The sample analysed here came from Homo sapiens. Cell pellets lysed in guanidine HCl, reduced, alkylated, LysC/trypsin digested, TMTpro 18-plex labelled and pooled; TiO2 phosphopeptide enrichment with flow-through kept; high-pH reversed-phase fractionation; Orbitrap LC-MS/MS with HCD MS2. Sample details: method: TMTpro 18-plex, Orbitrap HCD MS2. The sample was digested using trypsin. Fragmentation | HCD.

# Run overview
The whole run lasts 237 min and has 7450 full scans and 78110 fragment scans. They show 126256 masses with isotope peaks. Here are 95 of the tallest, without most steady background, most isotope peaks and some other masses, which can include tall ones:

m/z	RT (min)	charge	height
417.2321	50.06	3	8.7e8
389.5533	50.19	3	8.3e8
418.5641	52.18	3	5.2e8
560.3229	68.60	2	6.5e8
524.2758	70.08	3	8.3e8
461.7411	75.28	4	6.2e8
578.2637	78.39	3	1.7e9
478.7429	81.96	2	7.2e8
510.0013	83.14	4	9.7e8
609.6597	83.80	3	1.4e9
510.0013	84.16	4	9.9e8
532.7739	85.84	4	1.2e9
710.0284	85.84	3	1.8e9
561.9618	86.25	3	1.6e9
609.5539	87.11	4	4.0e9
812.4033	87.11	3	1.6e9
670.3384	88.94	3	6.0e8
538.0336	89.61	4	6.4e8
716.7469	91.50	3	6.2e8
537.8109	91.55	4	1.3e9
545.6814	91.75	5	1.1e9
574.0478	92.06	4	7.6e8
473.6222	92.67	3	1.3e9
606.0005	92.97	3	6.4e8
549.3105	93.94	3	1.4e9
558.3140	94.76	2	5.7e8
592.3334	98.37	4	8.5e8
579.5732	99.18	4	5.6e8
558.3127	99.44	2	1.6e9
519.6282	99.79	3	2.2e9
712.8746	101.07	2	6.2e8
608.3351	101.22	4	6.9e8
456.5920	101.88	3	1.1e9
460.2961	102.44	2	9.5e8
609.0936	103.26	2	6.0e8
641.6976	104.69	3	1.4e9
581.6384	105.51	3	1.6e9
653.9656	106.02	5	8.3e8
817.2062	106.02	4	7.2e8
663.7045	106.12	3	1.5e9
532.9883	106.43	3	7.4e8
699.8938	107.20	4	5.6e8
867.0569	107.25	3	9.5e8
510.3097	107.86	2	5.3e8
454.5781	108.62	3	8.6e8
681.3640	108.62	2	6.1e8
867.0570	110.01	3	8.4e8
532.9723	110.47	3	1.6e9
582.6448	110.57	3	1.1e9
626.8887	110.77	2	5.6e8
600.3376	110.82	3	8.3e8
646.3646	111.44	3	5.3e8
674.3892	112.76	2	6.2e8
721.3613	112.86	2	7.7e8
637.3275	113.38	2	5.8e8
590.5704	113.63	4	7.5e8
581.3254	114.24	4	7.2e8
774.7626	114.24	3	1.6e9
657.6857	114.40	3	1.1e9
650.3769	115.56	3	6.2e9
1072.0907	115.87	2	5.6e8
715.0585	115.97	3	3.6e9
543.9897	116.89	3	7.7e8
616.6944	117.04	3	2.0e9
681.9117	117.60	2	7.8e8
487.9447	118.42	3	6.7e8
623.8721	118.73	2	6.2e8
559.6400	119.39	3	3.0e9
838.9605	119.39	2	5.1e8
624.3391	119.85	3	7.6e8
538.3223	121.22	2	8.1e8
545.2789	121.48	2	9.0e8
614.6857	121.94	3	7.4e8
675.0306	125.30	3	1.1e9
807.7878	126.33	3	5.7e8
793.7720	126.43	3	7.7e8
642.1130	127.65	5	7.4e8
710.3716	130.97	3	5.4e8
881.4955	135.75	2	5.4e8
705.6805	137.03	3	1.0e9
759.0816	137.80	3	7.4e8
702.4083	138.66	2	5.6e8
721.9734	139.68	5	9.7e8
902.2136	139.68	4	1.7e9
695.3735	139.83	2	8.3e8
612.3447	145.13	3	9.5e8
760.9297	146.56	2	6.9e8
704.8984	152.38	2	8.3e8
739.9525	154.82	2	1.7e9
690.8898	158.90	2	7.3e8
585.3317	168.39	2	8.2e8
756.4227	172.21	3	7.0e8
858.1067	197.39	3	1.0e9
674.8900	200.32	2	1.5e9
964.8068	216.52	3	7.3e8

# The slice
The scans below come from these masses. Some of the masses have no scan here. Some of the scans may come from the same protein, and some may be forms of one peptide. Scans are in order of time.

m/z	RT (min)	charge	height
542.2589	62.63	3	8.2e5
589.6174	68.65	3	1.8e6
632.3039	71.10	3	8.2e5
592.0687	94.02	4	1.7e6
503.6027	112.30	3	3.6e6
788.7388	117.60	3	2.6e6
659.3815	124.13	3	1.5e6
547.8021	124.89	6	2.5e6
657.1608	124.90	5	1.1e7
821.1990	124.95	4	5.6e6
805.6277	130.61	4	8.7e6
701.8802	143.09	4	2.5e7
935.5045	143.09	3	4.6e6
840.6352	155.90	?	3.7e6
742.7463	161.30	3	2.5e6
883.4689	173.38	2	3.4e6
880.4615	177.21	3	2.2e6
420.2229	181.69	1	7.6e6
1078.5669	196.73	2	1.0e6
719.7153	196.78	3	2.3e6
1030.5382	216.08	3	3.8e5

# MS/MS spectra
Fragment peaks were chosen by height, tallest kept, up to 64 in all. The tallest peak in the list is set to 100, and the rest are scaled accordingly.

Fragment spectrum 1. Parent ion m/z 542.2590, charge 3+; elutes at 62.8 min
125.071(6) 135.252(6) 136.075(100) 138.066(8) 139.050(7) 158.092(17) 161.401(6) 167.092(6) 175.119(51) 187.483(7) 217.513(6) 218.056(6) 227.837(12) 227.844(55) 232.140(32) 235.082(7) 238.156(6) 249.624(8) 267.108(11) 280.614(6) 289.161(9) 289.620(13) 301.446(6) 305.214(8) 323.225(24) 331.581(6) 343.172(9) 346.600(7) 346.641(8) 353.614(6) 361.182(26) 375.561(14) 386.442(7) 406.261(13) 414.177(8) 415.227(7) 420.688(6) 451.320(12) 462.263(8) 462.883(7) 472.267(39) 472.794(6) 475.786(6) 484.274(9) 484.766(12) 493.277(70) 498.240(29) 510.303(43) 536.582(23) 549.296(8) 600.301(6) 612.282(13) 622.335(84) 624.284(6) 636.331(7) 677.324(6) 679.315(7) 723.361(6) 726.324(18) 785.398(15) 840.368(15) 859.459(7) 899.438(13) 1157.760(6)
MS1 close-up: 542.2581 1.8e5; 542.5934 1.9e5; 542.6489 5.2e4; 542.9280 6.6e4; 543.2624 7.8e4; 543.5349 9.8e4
Candidate peptides:
* [TMTpro]-TTDYNNNHEGR: 99%
From: Large proline-rich protein BAG6 (BAG6, P46379)
Fragment assignments: 136.08 Y immonium, 158.09 y1-NH3, 175.12 y1, 232.14 y2, 249.62 y4 2+, 267.11 int. HE, 305.21 cleaved tag, 343.17 y3-H2O, 361.18 y3, 406.26 b1, 420.69 y7 2+, 498.24 y4, 536.58 parent-NH3 3+, 612.28 y5, 622.34 b3, 624.28 b8-NH3 2+, 726.32 y6, 785.40 b4, 840.37 y7, 899.44 b5

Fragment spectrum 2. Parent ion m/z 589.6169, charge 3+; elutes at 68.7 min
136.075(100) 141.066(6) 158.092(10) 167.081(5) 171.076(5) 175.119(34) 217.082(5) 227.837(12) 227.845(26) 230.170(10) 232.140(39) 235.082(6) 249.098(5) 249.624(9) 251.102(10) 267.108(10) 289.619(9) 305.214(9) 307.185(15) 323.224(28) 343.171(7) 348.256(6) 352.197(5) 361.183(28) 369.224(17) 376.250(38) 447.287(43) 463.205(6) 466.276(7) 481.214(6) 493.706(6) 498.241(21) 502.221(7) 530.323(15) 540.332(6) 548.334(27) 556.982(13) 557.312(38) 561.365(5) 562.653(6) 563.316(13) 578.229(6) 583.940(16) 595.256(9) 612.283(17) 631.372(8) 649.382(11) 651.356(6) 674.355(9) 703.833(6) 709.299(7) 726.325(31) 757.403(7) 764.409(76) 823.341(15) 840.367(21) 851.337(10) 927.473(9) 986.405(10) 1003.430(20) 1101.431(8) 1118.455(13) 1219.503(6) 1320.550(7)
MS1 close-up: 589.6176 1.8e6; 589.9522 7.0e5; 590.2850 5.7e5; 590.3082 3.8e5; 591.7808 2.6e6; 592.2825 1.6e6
Relative to scan 1, this peptide measures about 142.07 Da heavier. Shared peaks include scan 1's y1, y2, y3, y4, y4 2+, y5, y6 and y7. Moved by the same mass: that scan's b1 to 548.33 (b3 here), b3 to 764.41 (b5 here), b4 to 927.47 (b6 here).
Candidate peptides:
* [TMTpro]-AATTDYNNNHEGR: 99%
From: Large proline-rich protein BAG6 (BAG6, P46379)
Fragment assignments: 136.08 Y immonium, 158.09 y1-NH3, 175.12 y1, 217.08 int. TD, 232.14 y2, 249.10 int. HE-H2O, 249.62 y4 2+, 267.11 int. HE, 305.21 cleaved tag, 343.17 y3-H2O, 348.26 a1, 361.18 y3, 376.25 b1, 447.29 b2, 481.21 y4-NH3, 493.71 y8-NH3 2+, 498.24 y4, 502.22 y8 2+, 530.32 b3-H2O, 548.33 b3, 583.94 parent-NH3 3+, 595.26 y5-NH3, 612.28 y5, 631.37 b4-H2O, 649.38 b4, 703.83 b10 2+, 709.30 y6-NH3, 726.33 y6, 764.41 b5, 823.34 y7-NH3, 840.37 y7, 927.47 b6, 986.41 y8-NH3, 1003.43 y8, 1101.43 y9-NH3, 1118.46 y9, 1219.50 y10, 1320.55 y11

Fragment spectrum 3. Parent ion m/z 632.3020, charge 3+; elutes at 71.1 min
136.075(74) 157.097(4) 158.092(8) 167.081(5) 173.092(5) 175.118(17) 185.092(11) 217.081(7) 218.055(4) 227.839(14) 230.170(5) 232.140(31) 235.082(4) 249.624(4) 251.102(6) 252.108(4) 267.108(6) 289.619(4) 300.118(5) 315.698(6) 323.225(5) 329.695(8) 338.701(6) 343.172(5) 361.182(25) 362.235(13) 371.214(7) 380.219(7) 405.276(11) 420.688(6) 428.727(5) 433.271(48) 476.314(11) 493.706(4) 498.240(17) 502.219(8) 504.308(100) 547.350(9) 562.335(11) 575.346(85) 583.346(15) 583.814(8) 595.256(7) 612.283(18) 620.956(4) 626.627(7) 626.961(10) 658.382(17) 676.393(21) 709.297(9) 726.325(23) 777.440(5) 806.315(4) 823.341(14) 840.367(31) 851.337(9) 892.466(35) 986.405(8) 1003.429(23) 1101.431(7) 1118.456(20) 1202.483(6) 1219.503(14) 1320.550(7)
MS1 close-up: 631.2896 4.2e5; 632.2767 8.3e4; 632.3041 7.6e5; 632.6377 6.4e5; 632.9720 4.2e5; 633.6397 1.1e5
Relative to scan 2, the neutral mass is about 128.06 Da heavier. Shared peaks include scan 2's y5, y6, y7, y8, y8 2+, y9, y10 and y11. Shifted by that mass: scan 2's b1 to 504.31 (b3 here), b2 to 575.35 (b4 here), b3 to 676.39 (b5 here), b4 to 777.44 (b6 here), b5 to 892.47 (b7 here).
Candidate peptides:
* [TMTpro]-GAAATTDYNNNHEGR: 99%
From: Large proline-rich protein BAG6 (BAG6, P46379)
Fragment assignments: 136.08 Y immonium, 158.09 y1-NH3, 173.09 int. AT, 175.12 y1, 217.08 int. TD, 232.14 y2, 249.62 y4 2+, 252.11 int. NH, 267.11 int. HE, 343.17 y3-H2O, 361.18 y3, 362.24 b1, 405.28 a2, 420.69 y7 2+, 433.27 b2, 476.31 a3, 493.71 y8-NH3 2+, 498.24 y4, 502.22 y8 2+, 504.31 b3, 547.35 a4, 575.35 b4, 595.26 y5-NH3, 612.28 y5, 626.63 parent-NH3 3+, 626.96 parent-NH3 3+ M+1, 658.38 b5-H2O, 676.39 b5, 709.30 y6-NH3, 726.33 y6, 777.44 b6, 823.34 y7-NH3, 840.37 y7, 892.47 b7, 986.41 y8-NH3, 1003.43 y8, 1101.43 y9-NH3, 1118.46 y9, 1202.48 y10-NH3, 1219.50 y10, 1320.55 y11

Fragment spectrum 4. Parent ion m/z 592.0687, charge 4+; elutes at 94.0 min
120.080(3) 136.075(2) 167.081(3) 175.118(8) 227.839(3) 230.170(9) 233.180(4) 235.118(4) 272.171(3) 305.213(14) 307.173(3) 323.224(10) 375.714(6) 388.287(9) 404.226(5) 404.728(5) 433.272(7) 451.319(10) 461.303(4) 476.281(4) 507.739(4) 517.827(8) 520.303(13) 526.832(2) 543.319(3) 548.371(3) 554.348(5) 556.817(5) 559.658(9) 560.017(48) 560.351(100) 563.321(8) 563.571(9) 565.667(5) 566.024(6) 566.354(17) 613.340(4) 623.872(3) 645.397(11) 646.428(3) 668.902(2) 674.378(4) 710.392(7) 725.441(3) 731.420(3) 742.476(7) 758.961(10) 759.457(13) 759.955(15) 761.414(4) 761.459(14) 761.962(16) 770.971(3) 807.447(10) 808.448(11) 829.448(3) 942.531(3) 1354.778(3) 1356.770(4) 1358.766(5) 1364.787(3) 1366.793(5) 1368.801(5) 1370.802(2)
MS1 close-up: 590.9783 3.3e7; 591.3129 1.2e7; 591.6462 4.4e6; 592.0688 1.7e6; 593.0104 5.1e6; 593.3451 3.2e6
Candidate peptides:
* [TMTpro]-QSPGSTS[Phospho]PK[TMTpro]PPHTLSR: 75%
* [TMTpro]-QSPGST[Phospho]SPK[TMTpro]PPHTLSR: 10%
Positional isomers that this scan does not fully resolve.
From: Ribosomal RNA-processing protein 8 (RRP8, O43159)
Fragment assignments (first sequence): 175.12 y1, 305.21 cleaved tag, 307.17 y5 2+, 404.23 y7 2+, 404.73 y7 2+ M+1, 433.27 b1, 476.28 y4, 520.30 b2, 613.34 y5, 668.90 y9 2+, 674.38 b4, 710.39 y6, 761.41 b5, 807.45 y7

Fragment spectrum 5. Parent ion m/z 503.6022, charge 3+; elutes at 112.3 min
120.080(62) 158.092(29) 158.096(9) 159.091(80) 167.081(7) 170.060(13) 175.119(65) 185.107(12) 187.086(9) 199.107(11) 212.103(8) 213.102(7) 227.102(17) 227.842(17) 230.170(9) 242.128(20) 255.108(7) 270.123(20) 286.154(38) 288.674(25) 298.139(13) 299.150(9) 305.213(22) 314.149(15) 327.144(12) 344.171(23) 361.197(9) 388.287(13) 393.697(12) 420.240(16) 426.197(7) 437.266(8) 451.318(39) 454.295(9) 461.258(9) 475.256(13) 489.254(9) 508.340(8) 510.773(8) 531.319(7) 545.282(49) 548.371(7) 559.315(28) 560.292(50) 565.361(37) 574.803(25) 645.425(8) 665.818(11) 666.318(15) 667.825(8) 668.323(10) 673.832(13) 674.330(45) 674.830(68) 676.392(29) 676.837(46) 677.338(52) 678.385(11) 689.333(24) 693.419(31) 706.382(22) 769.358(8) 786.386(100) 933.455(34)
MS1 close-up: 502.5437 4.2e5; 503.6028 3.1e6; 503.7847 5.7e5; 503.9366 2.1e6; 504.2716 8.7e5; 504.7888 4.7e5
Candidate peptides:
* [TMTpro]-DRFPEAQWR: 99%
From: Conserved oligomeric Golgi complex subunit 8 (COG8, Q96MW5)
Fragment assignments: 120.08 F immonium, 158.09 y1-NH3, 159.09 W immonium, 175.12 y1, 199.11 int. PE-CO, 227.10 int. PE, 288.67 b2 2+, 298.14 int. PEA, 305.21 cleaved tag, 344.17 y2-NH3, 361.20 y2, 393.70 y6 2+, 420.24 b1, 426.20 int. PEAQ, 475.26 b5 2+, 489.25 y3, 510.77 b6 2+, 545.28 y8 2+, 559.32 b2-NH3, 560.29 y4, 574.80 b7 2+, 689.33 y5, 706.38 b3-NH3, 769.36 y6-NH3, 786.39 y6, 933.46 y7

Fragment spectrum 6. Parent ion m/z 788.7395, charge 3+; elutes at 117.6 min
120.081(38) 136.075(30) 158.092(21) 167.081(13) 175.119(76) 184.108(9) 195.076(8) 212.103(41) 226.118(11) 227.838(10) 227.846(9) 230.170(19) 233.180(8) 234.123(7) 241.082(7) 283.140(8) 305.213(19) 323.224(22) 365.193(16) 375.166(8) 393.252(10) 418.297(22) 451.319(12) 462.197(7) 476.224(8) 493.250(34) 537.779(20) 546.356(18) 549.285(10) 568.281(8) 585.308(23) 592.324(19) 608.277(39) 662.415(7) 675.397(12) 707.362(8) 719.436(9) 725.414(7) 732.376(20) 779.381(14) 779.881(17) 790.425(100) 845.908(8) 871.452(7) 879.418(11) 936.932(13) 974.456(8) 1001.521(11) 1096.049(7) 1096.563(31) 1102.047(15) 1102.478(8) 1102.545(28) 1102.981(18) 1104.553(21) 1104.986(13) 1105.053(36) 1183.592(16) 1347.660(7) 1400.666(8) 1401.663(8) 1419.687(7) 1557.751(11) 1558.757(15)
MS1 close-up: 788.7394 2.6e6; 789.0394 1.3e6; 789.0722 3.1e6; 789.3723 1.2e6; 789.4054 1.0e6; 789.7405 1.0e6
Candidate peptides:
* [TMTpro]-LQEDPNYSPQRFPNAQR: 99%
From: Large proline-rich protein BAG6 (BAG6, P46379)
Fragment assignments: 120.08 F immonium, 136.08 Y immonium, 158.09 y1-NH3, 175.12 y1, 184.11 int. PN-CO, 212.10 int. PN, 226.12 int. PQ, 283.14 int. PNA, 305.21 cleaved tag, 375.17 int. PNY, 418.30 b1, 462.20 int. PNYS, 546.36 b2, 568.28 y5-NH3, 585.31 y5, 675.40 b3, 732.38 y6, 779.38 y13-NH3 2+, 779.88 y13-NH3 2+ M+1, 790.43 b4, 871.45 y7-NH3, 1001.52 b6, 1096.56 y9-NH3, 1183.59 y10-NH3, 1557.75 y13-NH3, 1558.76 y13-NH3 M+1

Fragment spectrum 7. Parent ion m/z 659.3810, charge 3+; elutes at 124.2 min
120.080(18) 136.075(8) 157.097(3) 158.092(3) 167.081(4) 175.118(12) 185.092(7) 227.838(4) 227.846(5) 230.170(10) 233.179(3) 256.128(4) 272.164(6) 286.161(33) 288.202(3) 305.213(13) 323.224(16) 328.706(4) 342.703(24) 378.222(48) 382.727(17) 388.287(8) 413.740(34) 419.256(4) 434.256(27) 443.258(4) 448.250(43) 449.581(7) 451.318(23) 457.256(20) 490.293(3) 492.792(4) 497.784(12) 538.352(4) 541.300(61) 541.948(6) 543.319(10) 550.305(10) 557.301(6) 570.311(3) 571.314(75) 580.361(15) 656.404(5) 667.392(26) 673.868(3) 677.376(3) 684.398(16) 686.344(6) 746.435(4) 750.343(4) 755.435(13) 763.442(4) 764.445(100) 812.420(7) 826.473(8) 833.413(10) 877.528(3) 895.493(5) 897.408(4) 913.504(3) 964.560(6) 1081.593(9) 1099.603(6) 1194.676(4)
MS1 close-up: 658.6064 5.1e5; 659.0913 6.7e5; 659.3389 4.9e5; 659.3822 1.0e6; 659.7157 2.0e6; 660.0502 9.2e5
Candidate peptides:
* [TMTpro]-EHIAASVSIPSEK[TMTpro]: 99%
From: Large proline-rich protein BAG6 (BAG6, P46379)
Fragment assignments: 157.10 int. PS-CO, 167.08 int. PS-H2O, 185.09 int. PS, 286.16 b2 2+, 305.21 cleaved tag, 342.70 b3 2+, 378.22 b4 2+, 382.73 y4 2+, 413.74 b5 2+, 434.26 b1, 448.25 b6-H2O 2+, 451.32 y1, 457.26 b6 2+, 497.78 b7-H2O 2+, 541.30 b8-H2O 2+, 543.32 a2, 550.31 b8 2+, 571.31 b2, 580.36 y2, 656.40 a3, 667.39 y3, 684.40 b3, 746.44 y4-H2O, 755.44 b4, 764.45 y4, 826.47 b5, 877.53 y5, 895.49 b6-H2O, 913.50 b6, 964.56 y6, 1081.59 b8-H2O, 1099.60 b8, 1194.68 b9-H2O

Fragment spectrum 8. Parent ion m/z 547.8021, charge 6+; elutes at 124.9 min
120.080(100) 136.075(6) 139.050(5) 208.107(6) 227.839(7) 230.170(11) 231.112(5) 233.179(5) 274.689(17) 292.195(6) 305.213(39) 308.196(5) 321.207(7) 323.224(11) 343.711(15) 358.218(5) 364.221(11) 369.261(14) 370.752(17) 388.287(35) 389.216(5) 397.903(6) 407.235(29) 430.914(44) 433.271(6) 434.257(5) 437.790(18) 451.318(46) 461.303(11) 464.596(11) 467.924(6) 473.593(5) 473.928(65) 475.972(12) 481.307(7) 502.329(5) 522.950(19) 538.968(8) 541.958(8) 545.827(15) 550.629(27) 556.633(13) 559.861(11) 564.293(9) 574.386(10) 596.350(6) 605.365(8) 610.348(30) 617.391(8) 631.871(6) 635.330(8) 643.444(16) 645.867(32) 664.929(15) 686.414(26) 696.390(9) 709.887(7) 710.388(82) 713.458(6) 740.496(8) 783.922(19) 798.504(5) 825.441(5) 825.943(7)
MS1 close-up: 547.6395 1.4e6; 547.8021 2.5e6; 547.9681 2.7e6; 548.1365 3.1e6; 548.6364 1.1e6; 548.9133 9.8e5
Candidate peptides:
* [TMTpro]-K[TMTpro]HSEEAEFTPPLK[TMTpro]C[Carbamidomethyl]S[Phospho]PK[TMTpro]: 95%
From: DNA-directed RNA polymerase I subunit RPA43 (POLR1F, Q3B726)
Fragment assignments: 120.08 F immonium, 274.69 y2 2+, 292.20 b2 3+, 305.21 cleaved tag, 308.20 int. PPL, 321.21 b3 3+, 364.22 b4 3+, 369.26 b1 2+, 389.22 y4-H3PO4 2+, 407.24 b5 3+, 430.91 b6 3+, 437.79 b2 2+, 451.32 y1, 473.93 b7 3+, 481.31 b3 2+, 522.95 b8 3+, 538.97 y8 3+, 545.83 b4 2+, 556.63 b9 3+, 605.37 y5-H3PO4 2+, 610.35 b5 2+, 617.39 y3-H3PO4, 643.44 int. PLK[TMTpro], 645.87 b6 2+, 710.39 b7 2+, 740.50 int. PPLK[TMTpro], 783.92 b8 2+, 825.44 b9-H2O 2+, 825.94 b9-H2O 2+ M+1

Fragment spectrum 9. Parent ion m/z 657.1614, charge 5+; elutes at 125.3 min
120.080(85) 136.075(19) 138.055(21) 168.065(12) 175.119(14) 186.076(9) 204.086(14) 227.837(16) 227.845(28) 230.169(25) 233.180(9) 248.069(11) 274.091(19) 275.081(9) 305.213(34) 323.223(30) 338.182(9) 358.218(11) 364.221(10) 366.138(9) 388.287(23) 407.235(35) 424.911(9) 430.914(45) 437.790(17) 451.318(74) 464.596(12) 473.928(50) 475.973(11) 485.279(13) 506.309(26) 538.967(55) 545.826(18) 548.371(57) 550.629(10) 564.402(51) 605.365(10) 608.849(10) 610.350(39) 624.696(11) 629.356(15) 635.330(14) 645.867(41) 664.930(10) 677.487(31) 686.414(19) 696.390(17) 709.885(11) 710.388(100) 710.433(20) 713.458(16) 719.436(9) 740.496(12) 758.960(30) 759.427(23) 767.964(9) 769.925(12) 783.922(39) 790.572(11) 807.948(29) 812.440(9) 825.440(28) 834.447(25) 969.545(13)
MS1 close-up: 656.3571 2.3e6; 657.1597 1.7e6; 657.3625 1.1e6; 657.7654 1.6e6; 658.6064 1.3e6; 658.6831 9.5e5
The same neutral mass as scan 8, in a different charge state and at about the same time. Recurring here: that scan's b5 3+, b6 2+, b6 3+, b7 2+, b7 3+, b8 2+, y1 and y8 3+.
Candidate peptides:
* [TMTpro]-K[TMTpro]HSEEAEFTPPLK[TMTpro]C[Carbamidomethyl]S[Phospho]PK[TMTpro]: 99%
From: DNA-directed RNA polymerase I subunit RPA43 (POLR1F, Q3B726)
Fragment assignments: 120.08 F immonium, 305.21 cleaved tag, 364.22 b4 3+, 407.24 b5 3+, 430.91 b6 3+, 437.79 b2 2+, 451.32 y1, 473.93 b7 3+, 538.97 y8 3+, 545.83 b4 2+, 548.37 y2, 605.37 y5-H3PO4 2+, 610.35 b5 2+, 645.87 b6 2+, 710.39 b7 2+, 710.43 y7-H3PO4 2+, 740.50 int. PPLK[TMTpro], 758.96 y8-H3PO4 2+, 759.43 y7 2+, 783.92 b8 2+, 807.95 y8 2+, 825.44 b9-H2O 2+, 834.45 b9 2+

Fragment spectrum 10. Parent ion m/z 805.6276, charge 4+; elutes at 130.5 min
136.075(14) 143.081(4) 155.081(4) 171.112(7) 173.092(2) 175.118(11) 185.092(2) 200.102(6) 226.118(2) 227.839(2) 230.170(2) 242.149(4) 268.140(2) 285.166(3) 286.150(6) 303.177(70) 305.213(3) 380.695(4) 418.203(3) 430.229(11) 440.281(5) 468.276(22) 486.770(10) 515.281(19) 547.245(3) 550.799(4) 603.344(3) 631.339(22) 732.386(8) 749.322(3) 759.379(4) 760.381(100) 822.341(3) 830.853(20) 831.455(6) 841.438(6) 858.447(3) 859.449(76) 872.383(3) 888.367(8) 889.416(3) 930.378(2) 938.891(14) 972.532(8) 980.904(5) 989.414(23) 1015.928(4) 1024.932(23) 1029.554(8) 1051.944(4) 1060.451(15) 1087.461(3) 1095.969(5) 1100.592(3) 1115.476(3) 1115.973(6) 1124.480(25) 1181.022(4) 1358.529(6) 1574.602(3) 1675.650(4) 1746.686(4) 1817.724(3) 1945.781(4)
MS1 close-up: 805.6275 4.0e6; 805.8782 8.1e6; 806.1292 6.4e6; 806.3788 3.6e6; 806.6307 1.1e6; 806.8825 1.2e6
Candidate peptides:
* [TMTpro]-YYEVLGAAATTDYNNNHEGREEDQR: 99%
From: Large proline-rich protein BAG6 (BAG6, P46379)
Fragment assignments: 136.08 Y immonium, 143.08 int. AA, 155.08 int. AT-H2O, 171.11 int. LG, 173.09 int. AT, 175.12 y1, 200.10 int. GAA, 242.15 int. LGA, 285.17 y2-H2O, 286.15 y2-NH3, 303.18 y2, 305.21 cleaved tag, 418.20 y3, 440.28 a1, 468.28 b1, 547.25 y4, 603.34 a2, 631.34 b2, 732.39 a3, 749.32 y12 2+, 760.38 b3, 822.34 y13-NH3 2+, 830.85 y13 2+, 831.46 a4, 841.44 b4-H2O, 859.45 b4, 872.38 y7-NH3, 888.37 y14 2+, 889.42 y7, 930.38 y15-NH3 2+, 938.89 y15 2+, 972.53 b5, 980.90 y16-NH3 2+, 989.41 y16 2+, 1015.93 y17-H2O 2+, 1024.93 y17 2+, 1029.55 b6, 1051.94 y18-NH3 2+, 1060.45 y18 2+, 1087.46 y19-NH3 2+, 1095.97 y19 2+, 1100.59 b7, 1115.48 y20-H2O 2+, 1115.97 y20-NH3 2+, 1124.48 y20 2+, 1181.02 y21 2+

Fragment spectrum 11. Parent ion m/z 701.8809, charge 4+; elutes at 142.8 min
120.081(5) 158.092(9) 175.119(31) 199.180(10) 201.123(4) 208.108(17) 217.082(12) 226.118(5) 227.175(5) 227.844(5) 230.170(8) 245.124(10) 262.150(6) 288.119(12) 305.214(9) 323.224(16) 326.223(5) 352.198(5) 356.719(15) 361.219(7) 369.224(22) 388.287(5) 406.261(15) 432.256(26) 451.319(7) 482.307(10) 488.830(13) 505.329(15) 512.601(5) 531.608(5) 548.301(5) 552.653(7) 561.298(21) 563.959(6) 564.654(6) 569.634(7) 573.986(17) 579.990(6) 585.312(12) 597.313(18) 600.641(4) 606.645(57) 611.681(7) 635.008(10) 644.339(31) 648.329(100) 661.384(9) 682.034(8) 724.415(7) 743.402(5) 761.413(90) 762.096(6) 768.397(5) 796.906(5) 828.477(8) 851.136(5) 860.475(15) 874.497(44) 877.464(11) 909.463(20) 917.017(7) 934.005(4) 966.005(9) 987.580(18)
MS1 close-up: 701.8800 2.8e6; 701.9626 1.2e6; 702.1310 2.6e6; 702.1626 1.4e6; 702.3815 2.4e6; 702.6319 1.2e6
Candidate peptides:
* [TMTpro]-RK[TMTpro]T[Phospho]M[Oxidation]QGEGPQLLLSEAVSR: 99%
From: Large proline-rich protein BAG6 (BAG6, P46379)
Fragment assignments: 158.09 y1-NH3, 175.12 y1, 199.18 int. LL-CO, 201.12 int. LS, 217.08 int. SE, 226.12 int. PQ, 227.18 int. LL, 245.12 y2-NH3, 262.15 y2, 288.12 int. SEA, 305.21 cleaved tag, 361.22 y3, 432.26 y4, 488.83 b3-H3PO4 2+, 512.60 b7 3+, 531.61 b8 3+, 561.30 y5, 563.96 b9 3+, 606.65 b10 3+, 644.34 b11 3+, 648.33 y6, 682.03 b12 3+, 743.40 y7-H2O, 761.41 y7, 768.40 b7 2+, 796.91 b8 2+, 860.48 b10-H3PO4 2+, 874.50 y8, 877.46 b18 3+, 909.46 b10 2+, 917.02 b11-H3PO4 2+, 966.01 b11 2+, 987.58 y9

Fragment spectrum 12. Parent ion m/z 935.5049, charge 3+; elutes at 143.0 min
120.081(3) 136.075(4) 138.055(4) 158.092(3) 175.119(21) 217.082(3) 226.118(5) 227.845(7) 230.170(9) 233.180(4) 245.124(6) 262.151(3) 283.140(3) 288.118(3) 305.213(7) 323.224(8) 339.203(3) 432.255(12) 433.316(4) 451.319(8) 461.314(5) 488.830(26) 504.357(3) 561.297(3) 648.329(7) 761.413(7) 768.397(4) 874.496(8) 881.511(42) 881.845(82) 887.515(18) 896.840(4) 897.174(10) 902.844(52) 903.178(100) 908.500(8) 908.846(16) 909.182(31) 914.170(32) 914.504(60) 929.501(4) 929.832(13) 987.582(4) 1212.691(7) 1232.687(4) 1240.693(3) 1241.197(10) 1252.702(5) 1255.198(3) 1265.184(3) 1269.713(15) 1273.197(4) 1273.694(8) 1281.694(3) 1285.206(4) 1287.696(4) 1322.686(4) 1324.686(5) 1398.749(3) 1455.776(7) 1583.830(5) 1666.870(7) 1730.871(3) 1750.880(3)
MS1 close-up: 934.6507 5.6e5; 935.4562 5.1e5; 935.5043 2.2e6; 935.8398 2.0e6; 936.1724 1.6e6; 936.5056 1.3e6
Same neutral mass as scan 11, in a different charge state and at about the same time. Recurring here: that scan's y1, y2, y4, y5, y6, y7, y8 and y9.
Candidate peptides:
* [TMTpro]-RK[TMTpro]T[Phospho]M[Oxidation]QGEGPQLLLSEAVSR: 99%
From: Large proline-rich protein BAG6 (BAG6, P46379)
Fragment assignments: 158.09 y1-NH3, 175.12 y1, 245.12 y2-NH3, 262.15 y2, 283.14 int. GPQ, 288.12 int. SEA, 305.21 cleaved tag, 339.20 int. PQL, 432.26 y4, 433.32 a1, 461.31 b1, 488.83 b3-H3PO4 2+, 561.30 y5, 648.33 y6, 761.41 y7, 768.40 b7 2+, 874.50 y8, 902.84 parent-H3PO4 3+, 903.18 parent-H3PO4 3+ M+1, 914.17 parent-CH4SO 3+, 914.50 parent-CH4SO 3+ M+1, 929.50 parent-H2O 3+, 929.83 parent-NH3 3+, 987.58 y9, 1212.69 y11, 1269.71 y12, 1398.75 y13, 1455.78 y14, 1583.83 y15, 1666.87 y16-CH4SO, 1730.87 y16

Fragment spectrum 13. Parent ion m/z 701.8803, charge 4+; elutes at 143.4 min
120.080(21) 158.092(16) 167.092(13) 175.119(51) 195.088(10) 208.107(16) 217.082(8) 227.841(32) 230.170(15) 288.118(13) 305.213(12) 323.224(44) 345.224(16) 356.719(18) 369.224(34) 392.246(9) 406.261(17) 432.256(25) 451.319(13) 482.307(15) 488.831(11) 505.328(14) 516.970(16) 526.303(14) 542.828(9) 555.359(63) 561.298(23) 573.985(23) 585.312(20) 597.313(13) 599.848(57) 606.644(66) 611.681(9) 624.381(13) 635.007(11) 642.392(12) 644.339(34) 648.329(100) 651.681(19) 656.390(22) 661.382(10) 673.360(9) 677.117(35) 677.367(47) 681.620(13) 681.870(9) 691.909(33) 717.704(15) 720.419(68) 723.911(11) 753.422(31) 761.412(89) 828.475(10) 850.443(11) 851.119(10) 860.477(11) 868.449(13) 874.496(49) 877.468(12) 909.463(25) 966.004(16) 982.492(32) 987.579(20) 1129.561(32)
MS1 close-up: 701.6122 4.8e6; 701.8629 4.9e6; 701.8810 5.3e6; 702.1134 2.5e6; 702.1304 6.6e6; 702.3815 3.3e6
Same neutral mass as scan 12, in a different charge state and at about the same time. Shared peaks include scan 12's y1, y4, y5, y6, y7, y8 and y9.
Candidate peptides:
* [TMTpro]-RK[TMTpro]T[Phospho]M[Oxidation]QGEGPQLLLSEAVSR: 90%
From: Large proline-rich protein BAG6 (BAG6, P46379)
Fragment assignments: 158.09 y1-NH3, 175.12 y1, 288.12 int. SEA, 305.21 cleaved tag, 432.26 y4, 488.83 b3-H3PO4 2+, 561.30 y5, 606.64 b10 3+, 644.34 b11 3+, 648.33 y6, 761.41 y7, 860.48 b10-H3PO4 2+, 874.50 y8, 877.47 b18 3+, 909.46 b10 2+, 966.00 b11 2+, 987.58 y9

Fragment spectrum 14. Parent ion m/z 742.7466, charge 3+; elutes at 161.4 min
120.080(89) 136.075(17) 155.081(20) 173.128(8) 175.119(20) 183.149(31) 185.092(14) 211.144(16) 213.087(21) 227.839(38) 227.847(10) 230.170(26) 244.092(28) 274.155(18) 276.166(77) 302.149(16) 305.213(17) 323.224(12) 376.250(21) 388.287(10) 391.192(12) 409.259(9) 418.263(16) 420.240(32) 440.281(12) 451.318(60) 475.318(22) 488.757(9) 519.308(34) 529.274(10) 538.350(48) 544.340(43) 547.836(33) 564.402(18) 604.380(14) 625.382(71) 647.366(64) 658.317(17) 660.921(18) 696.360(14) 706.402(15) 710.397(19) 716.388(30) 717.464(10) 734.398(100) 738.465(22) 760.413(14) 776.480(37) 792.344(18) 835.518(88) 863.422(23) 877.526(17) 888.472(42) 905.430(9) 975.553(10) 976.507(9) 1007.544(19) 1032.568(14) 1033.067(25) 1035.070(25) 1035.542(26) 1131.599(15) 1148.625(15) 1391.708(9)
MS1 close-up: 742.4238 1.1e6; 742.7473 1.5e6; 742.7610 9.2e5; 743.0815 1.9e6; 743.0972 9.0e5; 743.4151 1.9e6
Candidate peptides:
* [TMTpro]-DVQSPGFLNEPLSSK[TMTpro]: 99%
From: Outer kinetochore KNL1 complex subunit KNL1 (KNL1, Q8NG31)
Fragment assignments: 120.08 F immonium, 155.08 int. PG, 183.15 int. PL-CO, 185.09 int. SP, 211.14 int. PL, 244.09 int. NE, 302.15 int. PGF, 305.21 cleaved tag, 409.26 y5-H2O 2+, 418.26 y5 2+, 420.24 b1, 451.32 y1, 519.31 b2, 529.27 int. PGFLN, 538.35 y2, 625.38 y3, 647.37 b3, 658.32 int. PGFLNE, 706.40 a4, 716.39 b4-H2O, 734.40 b4, 738.47 y4, 835.52 y5, 888.47 b6, 1007.54 a7, 1035.54 b7, 1131.60 b8-NH3, 1148.63 b8, 1391.71 b10

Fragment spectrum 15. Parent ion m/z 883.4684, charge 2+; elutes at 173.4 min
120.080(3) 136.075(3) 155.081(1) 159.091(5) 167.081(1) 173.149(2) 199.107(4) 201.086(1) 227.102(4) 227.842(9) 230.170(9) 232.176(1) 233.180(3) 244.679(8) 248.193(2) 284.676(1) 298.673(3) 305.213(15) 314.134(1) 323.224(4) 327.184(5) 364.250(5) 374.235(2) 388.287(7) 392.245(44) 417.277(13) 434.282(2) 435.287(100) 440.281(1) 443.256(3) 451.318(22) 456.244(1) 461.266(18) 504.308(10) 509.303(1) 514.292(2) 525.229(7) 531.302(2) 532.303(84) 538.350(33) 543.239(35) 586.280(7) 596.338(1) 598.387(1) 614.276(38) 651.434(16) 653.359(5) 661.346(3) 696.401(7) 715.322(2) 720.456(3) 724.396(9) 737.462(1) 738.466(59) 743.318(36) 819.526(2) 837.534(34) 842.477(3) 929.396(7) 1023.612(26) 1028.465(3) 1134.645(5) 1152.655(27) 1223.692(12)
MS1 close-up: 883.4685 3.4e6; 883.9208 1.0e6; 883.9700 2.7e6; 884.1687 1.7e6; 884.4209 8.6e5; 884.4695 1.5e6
Candidate peptides:
* [TMTpro]-SC[Trioxidation]AEWVSLSK[TMTpro]: 90%
From: ATP synthase peripheral stalk subunit d, mitochondrial (ATP5PD, O75947)
Fragment assignments: 159.09 W immonium, 201.09 int. AE, 305.21 cleaved tag, 364.25 a1, 392.25 b1, 451.32 y1, 525.23 b2-H2O, 538.35 y2, 543.24 b2, 586.28 a3, 614.28 b3, 651.43 y3, 715.32 a4, 720.46 y4-H2O, 738.47 y4, 743.32 b4, 819.53 y5-H2O, 837.53 y5, 929.40 b5, 1023.61 y6, 1028.47 b6, 1134.65 y7-H2O, 1152.66 y7, 1223.69 y8

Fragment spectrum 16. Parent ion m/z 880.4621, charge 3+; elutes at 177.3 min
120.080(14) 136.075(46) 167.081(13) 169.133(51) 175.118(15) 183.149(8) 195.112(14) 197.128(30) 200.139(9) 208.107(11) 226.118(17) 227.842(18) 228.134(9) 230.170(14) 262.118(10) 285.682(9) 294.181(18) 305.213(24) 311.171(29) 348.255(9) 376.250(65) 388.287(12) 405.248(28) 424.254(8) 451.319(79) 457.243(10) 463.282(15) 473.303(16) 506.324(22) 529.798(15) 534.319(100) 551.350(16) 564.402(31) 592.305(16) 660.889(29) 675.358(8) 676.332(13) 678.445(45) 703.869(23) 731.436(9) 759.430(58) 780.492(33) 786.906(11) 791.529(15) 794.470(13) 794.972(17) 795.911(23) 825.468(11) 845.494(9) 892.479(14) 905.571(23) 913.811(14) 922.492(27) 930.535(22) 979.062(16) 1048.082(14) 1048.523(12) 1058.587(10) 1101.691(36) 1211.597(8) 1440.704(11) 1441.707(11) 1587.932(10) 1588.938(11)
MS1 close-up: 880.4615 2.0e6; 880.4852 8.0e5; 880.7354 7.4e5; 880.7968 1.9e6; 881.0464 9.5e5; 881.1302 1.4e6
Candidate peptides:
* [TMTpro]-TGAPQYGS[Phospho]YGTAPVNLNIK[TMTpro]: 90%
* [TMTpro]-TGAPQYGSYGT[Phospho]APVNLNIK[TMTpro]: 5%
Positional isomers that this scan does not fully resolve.
From: Pre-mRNA 3'-end-processing factor FIP1 (FIP1L1, Q6UN15)
Fragment assignments (first sequence): 136.08 Y immonium, 169.13 int. PV-CO, 197.13 int. PV, 200.14 int. NL-CO, 226.12 int. PQ, 228.13 int. NL, 305.21 cleaved tag, 311.17 int. PVN, 424.25 int. PVNL, 451.32 y1, 463.28 b2, 506.32 a3, 534.32 b3, 551.35 y7 2+, 564.40 y2, 678.45 y3, 731.44 a5, 759.43 b5, 791.53 y4, 905.57 y5, 922.49 b6, 1101.69 y7, 1211.60 b9-H3PO4, 1440.70 b12-H3PO4, 1441.71 b12-H3PO4 M+1

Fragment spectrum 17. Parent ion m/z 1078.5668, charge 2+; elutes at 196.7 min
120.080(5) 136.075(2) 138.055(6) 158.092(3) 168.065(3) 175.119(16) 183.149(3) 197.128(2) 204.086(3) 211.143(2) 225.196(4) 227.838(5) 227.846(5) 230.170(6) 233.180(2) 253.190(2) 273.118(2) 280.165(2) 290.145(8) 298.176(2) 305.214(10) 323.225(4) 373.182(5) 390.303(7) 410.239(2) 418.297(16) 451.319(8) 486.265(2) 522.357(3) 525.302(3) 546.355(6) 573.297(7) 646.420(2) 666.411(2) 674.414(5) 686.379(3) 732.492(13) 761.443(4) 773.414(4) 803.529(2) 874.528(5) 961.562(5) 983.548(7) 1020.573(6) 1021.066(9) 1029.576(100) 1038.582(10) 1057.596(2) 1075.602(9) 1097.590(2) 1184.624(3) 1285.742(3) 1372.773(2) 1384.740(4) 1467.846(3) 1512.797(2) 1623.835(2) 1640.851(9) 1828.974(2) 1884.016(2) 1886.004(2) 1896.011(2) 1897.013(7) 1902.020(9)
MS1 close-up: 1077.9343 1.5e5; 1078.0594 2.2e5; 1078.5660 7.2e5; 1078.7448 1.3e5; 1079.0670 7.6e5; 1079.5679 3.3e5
Candidate peptides:
* [TMTpro]-IQQSLSNPLSISLT[Phospho]DR: 95%
From: Outer kinetochore KNL1 complex subunit KNL1 (KNL1, Q8NG31)
Fragment assignments: 158.09 y1-NH3, 175.12 y1, 183.15 int. PL-CO, 211.14 int. PL, 273.12 y2-NH3, 280.17 int. PLS-H2O, 290.15 y2, 298.18 int. PLS, 305.21 cleaved tag, 373.18 y3-H3PO4, 390.30 a1, 418.30 b1, 486.27 y4-H3PO4, 546.36 b2, 573.30 y5-H3PO4, 646.42 a3, 674.41 b3, 686.38 y6-H3PO4, 761.44 b4, 773.41 y7-H3PO4, 874.53 b5, 961.56 b6, 983.55 y9-H3PO4, 1029.58 parent-H3PO4 2+, 1057.60 b7-H2O, 1075.60 b7, 1097.59 y10-H3PO4, 1184.62 y11-H3PO4, 1285.74 b9, 1372.77 b10, 1384.74 y13-H3PO4, 1467.85 b11-H2O, 1512.80 y14-H3PO4, 1640.85 y15-H3PO4

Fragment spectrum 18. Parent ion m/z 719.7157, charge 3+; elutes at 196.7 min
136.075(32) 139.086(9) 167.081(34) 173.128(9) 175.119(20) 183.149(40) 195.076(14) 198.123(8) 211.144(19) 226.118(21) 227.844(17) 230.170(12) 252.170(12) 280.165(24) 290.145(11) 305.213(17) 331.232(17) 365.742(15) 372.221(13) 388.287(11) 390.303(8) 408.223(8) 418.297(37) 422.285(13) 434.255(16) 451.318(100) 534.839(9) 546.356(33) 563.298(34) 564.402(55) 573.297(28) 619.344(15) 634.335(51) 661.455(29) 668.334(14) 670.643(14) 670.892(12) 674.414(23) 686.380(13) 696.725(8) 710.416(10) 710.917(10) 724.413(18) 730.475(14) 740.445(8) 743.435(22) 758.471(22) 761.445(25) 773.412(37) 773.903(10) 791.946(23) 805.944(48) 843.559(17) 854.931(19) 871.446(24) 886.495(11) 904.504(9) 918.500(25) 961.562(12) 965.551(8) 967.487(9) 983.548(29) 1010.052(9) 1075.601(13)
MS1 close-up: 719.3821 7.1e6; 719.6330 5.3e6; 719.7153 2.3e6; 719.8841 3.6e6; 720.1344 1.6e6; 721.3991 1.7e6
Candidate peptides:
* [TMTpro]-IQQSLSNPLSIS[Phospho]LTDR via the M+1 peak: 55%
* [TMTpro]-IQQSLSNPLSISLT[Phospho]DR via the M+1 peak: 40%
Positional isomers that this scan does not fully resolve.
From: Outer kinetochore KNL1 complex subunit KNL1 (KNL1, Q8NG31)
Fragment assignments (first sequence): 175.12 y1, 290.15 y2, 305.21 cleaved tag, 390.30 a1, 418.30 b1, 546.36 b2, 573.30 y5-H3PO4, 674.41 b3, 686.38 y6-H3PO4, 743.44 b4-H2O, 761.45 b4, 773.41 y7-H3PO4, 886.50 y8-H3PO4, 961.56 b6, 983.55 y9-H3PO4, 1075.60 b7

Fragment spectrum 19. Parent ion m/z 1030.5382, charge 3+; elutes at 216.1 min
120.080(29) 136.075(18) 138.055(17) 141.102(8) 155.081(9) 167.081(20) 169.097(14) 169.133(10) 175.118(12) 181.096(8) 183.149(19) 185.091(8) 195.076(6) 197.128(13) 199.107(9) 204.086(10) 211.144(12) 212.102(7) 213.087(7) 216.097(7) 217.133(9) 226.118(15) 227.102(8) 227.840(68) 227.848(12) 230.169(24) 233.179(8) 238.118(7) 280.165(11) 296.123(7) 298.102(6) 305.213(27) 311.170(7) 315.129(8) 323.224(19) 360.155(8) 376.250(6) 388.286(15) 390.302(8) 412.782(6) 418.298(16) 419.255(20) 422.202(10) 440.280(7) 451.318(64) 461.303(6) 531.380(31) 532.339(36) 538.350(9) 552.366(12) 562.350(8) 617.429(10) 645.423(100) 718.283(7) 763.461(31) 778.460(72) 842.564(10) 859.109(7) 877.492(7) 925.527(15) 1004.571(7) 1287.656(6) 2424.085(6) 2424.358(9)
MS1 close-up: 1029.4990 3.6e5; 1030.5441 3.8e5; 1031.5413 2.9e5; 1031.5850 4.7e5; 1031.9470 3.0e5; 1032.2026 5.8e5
Candidate peptides:
* [TMTpro]-NLIPFDQM[Oxidation]TIEDLNEAFPETK[TMTpro]: 90%
From: ATP synthase peripheral stalk subunit d, mitochondrial (ATP5PD, O75947)
Fragment assignments: 120.08 F immonium, 305.21 cleaved tag, 315.13 int. NEA, 360.16 int. PFD, 419.26 b1, 451.32 y1, 532.34 b2, 552.37 y2, 617.43 a3, 645.42 b3, 778.46 y4, 925.53 y5, 1004.57 b6

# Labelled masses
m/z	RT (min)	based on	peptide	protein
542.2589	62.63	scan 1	[TMTpro]-TTDYNNNHEGR	BAG6
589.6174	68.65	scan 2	[TMTpro]-AATTDYNNNHEGR	BAG6
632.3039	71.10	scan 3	[TMTpro]-GAAATTDYNNNHEGR	BAG6
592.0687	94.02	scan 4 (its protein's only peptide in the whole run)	[TMTpro]-QSPGSTS[Phospho]PK[TMTpro]PPHTLSR (site uncertain)	RRP8 (rests on one peptide)
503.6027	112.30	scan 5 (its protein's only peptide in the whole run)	[TMTpro]-DRFPEAQWR	COG8 (rests on one peptide)
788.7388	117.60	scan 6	[TMTpro]-LQEDPNYSPQRFPNAQR	BAG6
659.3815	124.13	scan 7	[TMTpro]-EHIAASVSIPSEK[TMTpro]	BAG6
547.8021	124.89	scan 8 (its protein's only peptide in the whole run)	[TMTpro]-K[TMTpro]HSEEAEFTPPLK[TMTpro]C[Carbamidomethyl]S[Phospho]PK[TMTpro]	POLR1F (rests on one peptide)
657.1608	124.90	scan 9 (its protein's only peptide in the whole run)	[TMTpro]-K[TMTpro]HSEEAEFTPPLK[TMTpro]C[Carbamidomethyl]S[Phospho]PK[TMTpro]	POLR1F (rests on one peptide)
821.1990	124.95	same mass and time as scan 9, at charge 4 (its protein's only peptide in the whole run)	[TMTpro]-K[TMTpro]HSEEAEFTPPLK[TMTpro]C[Carbamidomethyl]S[Phospho]PK[TMTpro]	POLR1F (rests on one peptide)
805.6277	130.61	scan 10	[TMTpro]-YYEVLGAAATTDYNNNHEGREEDQR	BAG6
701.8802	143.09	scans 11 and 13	[TMTpro]-RK[TMTpro]T[Phospho]M[Oxidation]QGEGPQLLLSEAVSR	BAG6
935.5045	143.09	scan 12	[TMTpro]-RK[TMTpro]T[Phospho]M[Oxidation]QGEGPQLLLSEAVSR	BAG6
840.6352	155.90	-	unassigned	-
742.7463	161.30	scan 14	[TMTpro]-DVQSPGFLNEPLSSK[TMTpro]	KNL1
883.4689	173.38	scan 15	[TMTpro]-SC[Trioxidation]AEWVSLSK[TMTpro]	ATP5PD
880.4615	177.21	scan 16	[TMTpro]-TGAPQYGS[Phospho]YGTAPVNLNIK[TMTpro] (site uncertain)	FIP1L1
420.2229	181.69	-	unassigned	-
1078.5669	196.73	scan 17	[TMTpro]-IQQSLSNPLSISLT[Phospho]DR	KNL1
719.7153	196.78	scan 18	[TMTpro]-IQQSLSNPLSIS[Phospho]LTDR via the M+1 peak (site uncertain)	KNL1
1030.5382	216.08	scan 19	[TMTpro]-NLIPFDQM[Oxidation]TIEDLNEAFPETK[TMTpro]	ATP5PD

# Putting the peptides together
- Scans 1, 2, 3, 6, 7, 10, 11, 12 and 13: 7 peptides of Large proline-rich protein BAG6 (BAG6, P46379). These scans cover residues 44-56, 297-321, 1051-1069 and 1110-1126 of its 1132 residues.
- Scans 14, 17 and 18: 2 peptides of Outer kinetochore KNL1 complex subunit KNL1 (KNL1, Q8NG31). These scans cover residues 573-588 and 1073-1087 of its 2342 residues.
- Scans 15 and 19: 2 peptides of ATP synthase peripheral stalk subunit d, mitochondrial (ATP5PD, O75947). These scans cover residues 100-109 and 124-144 of its 161 residues.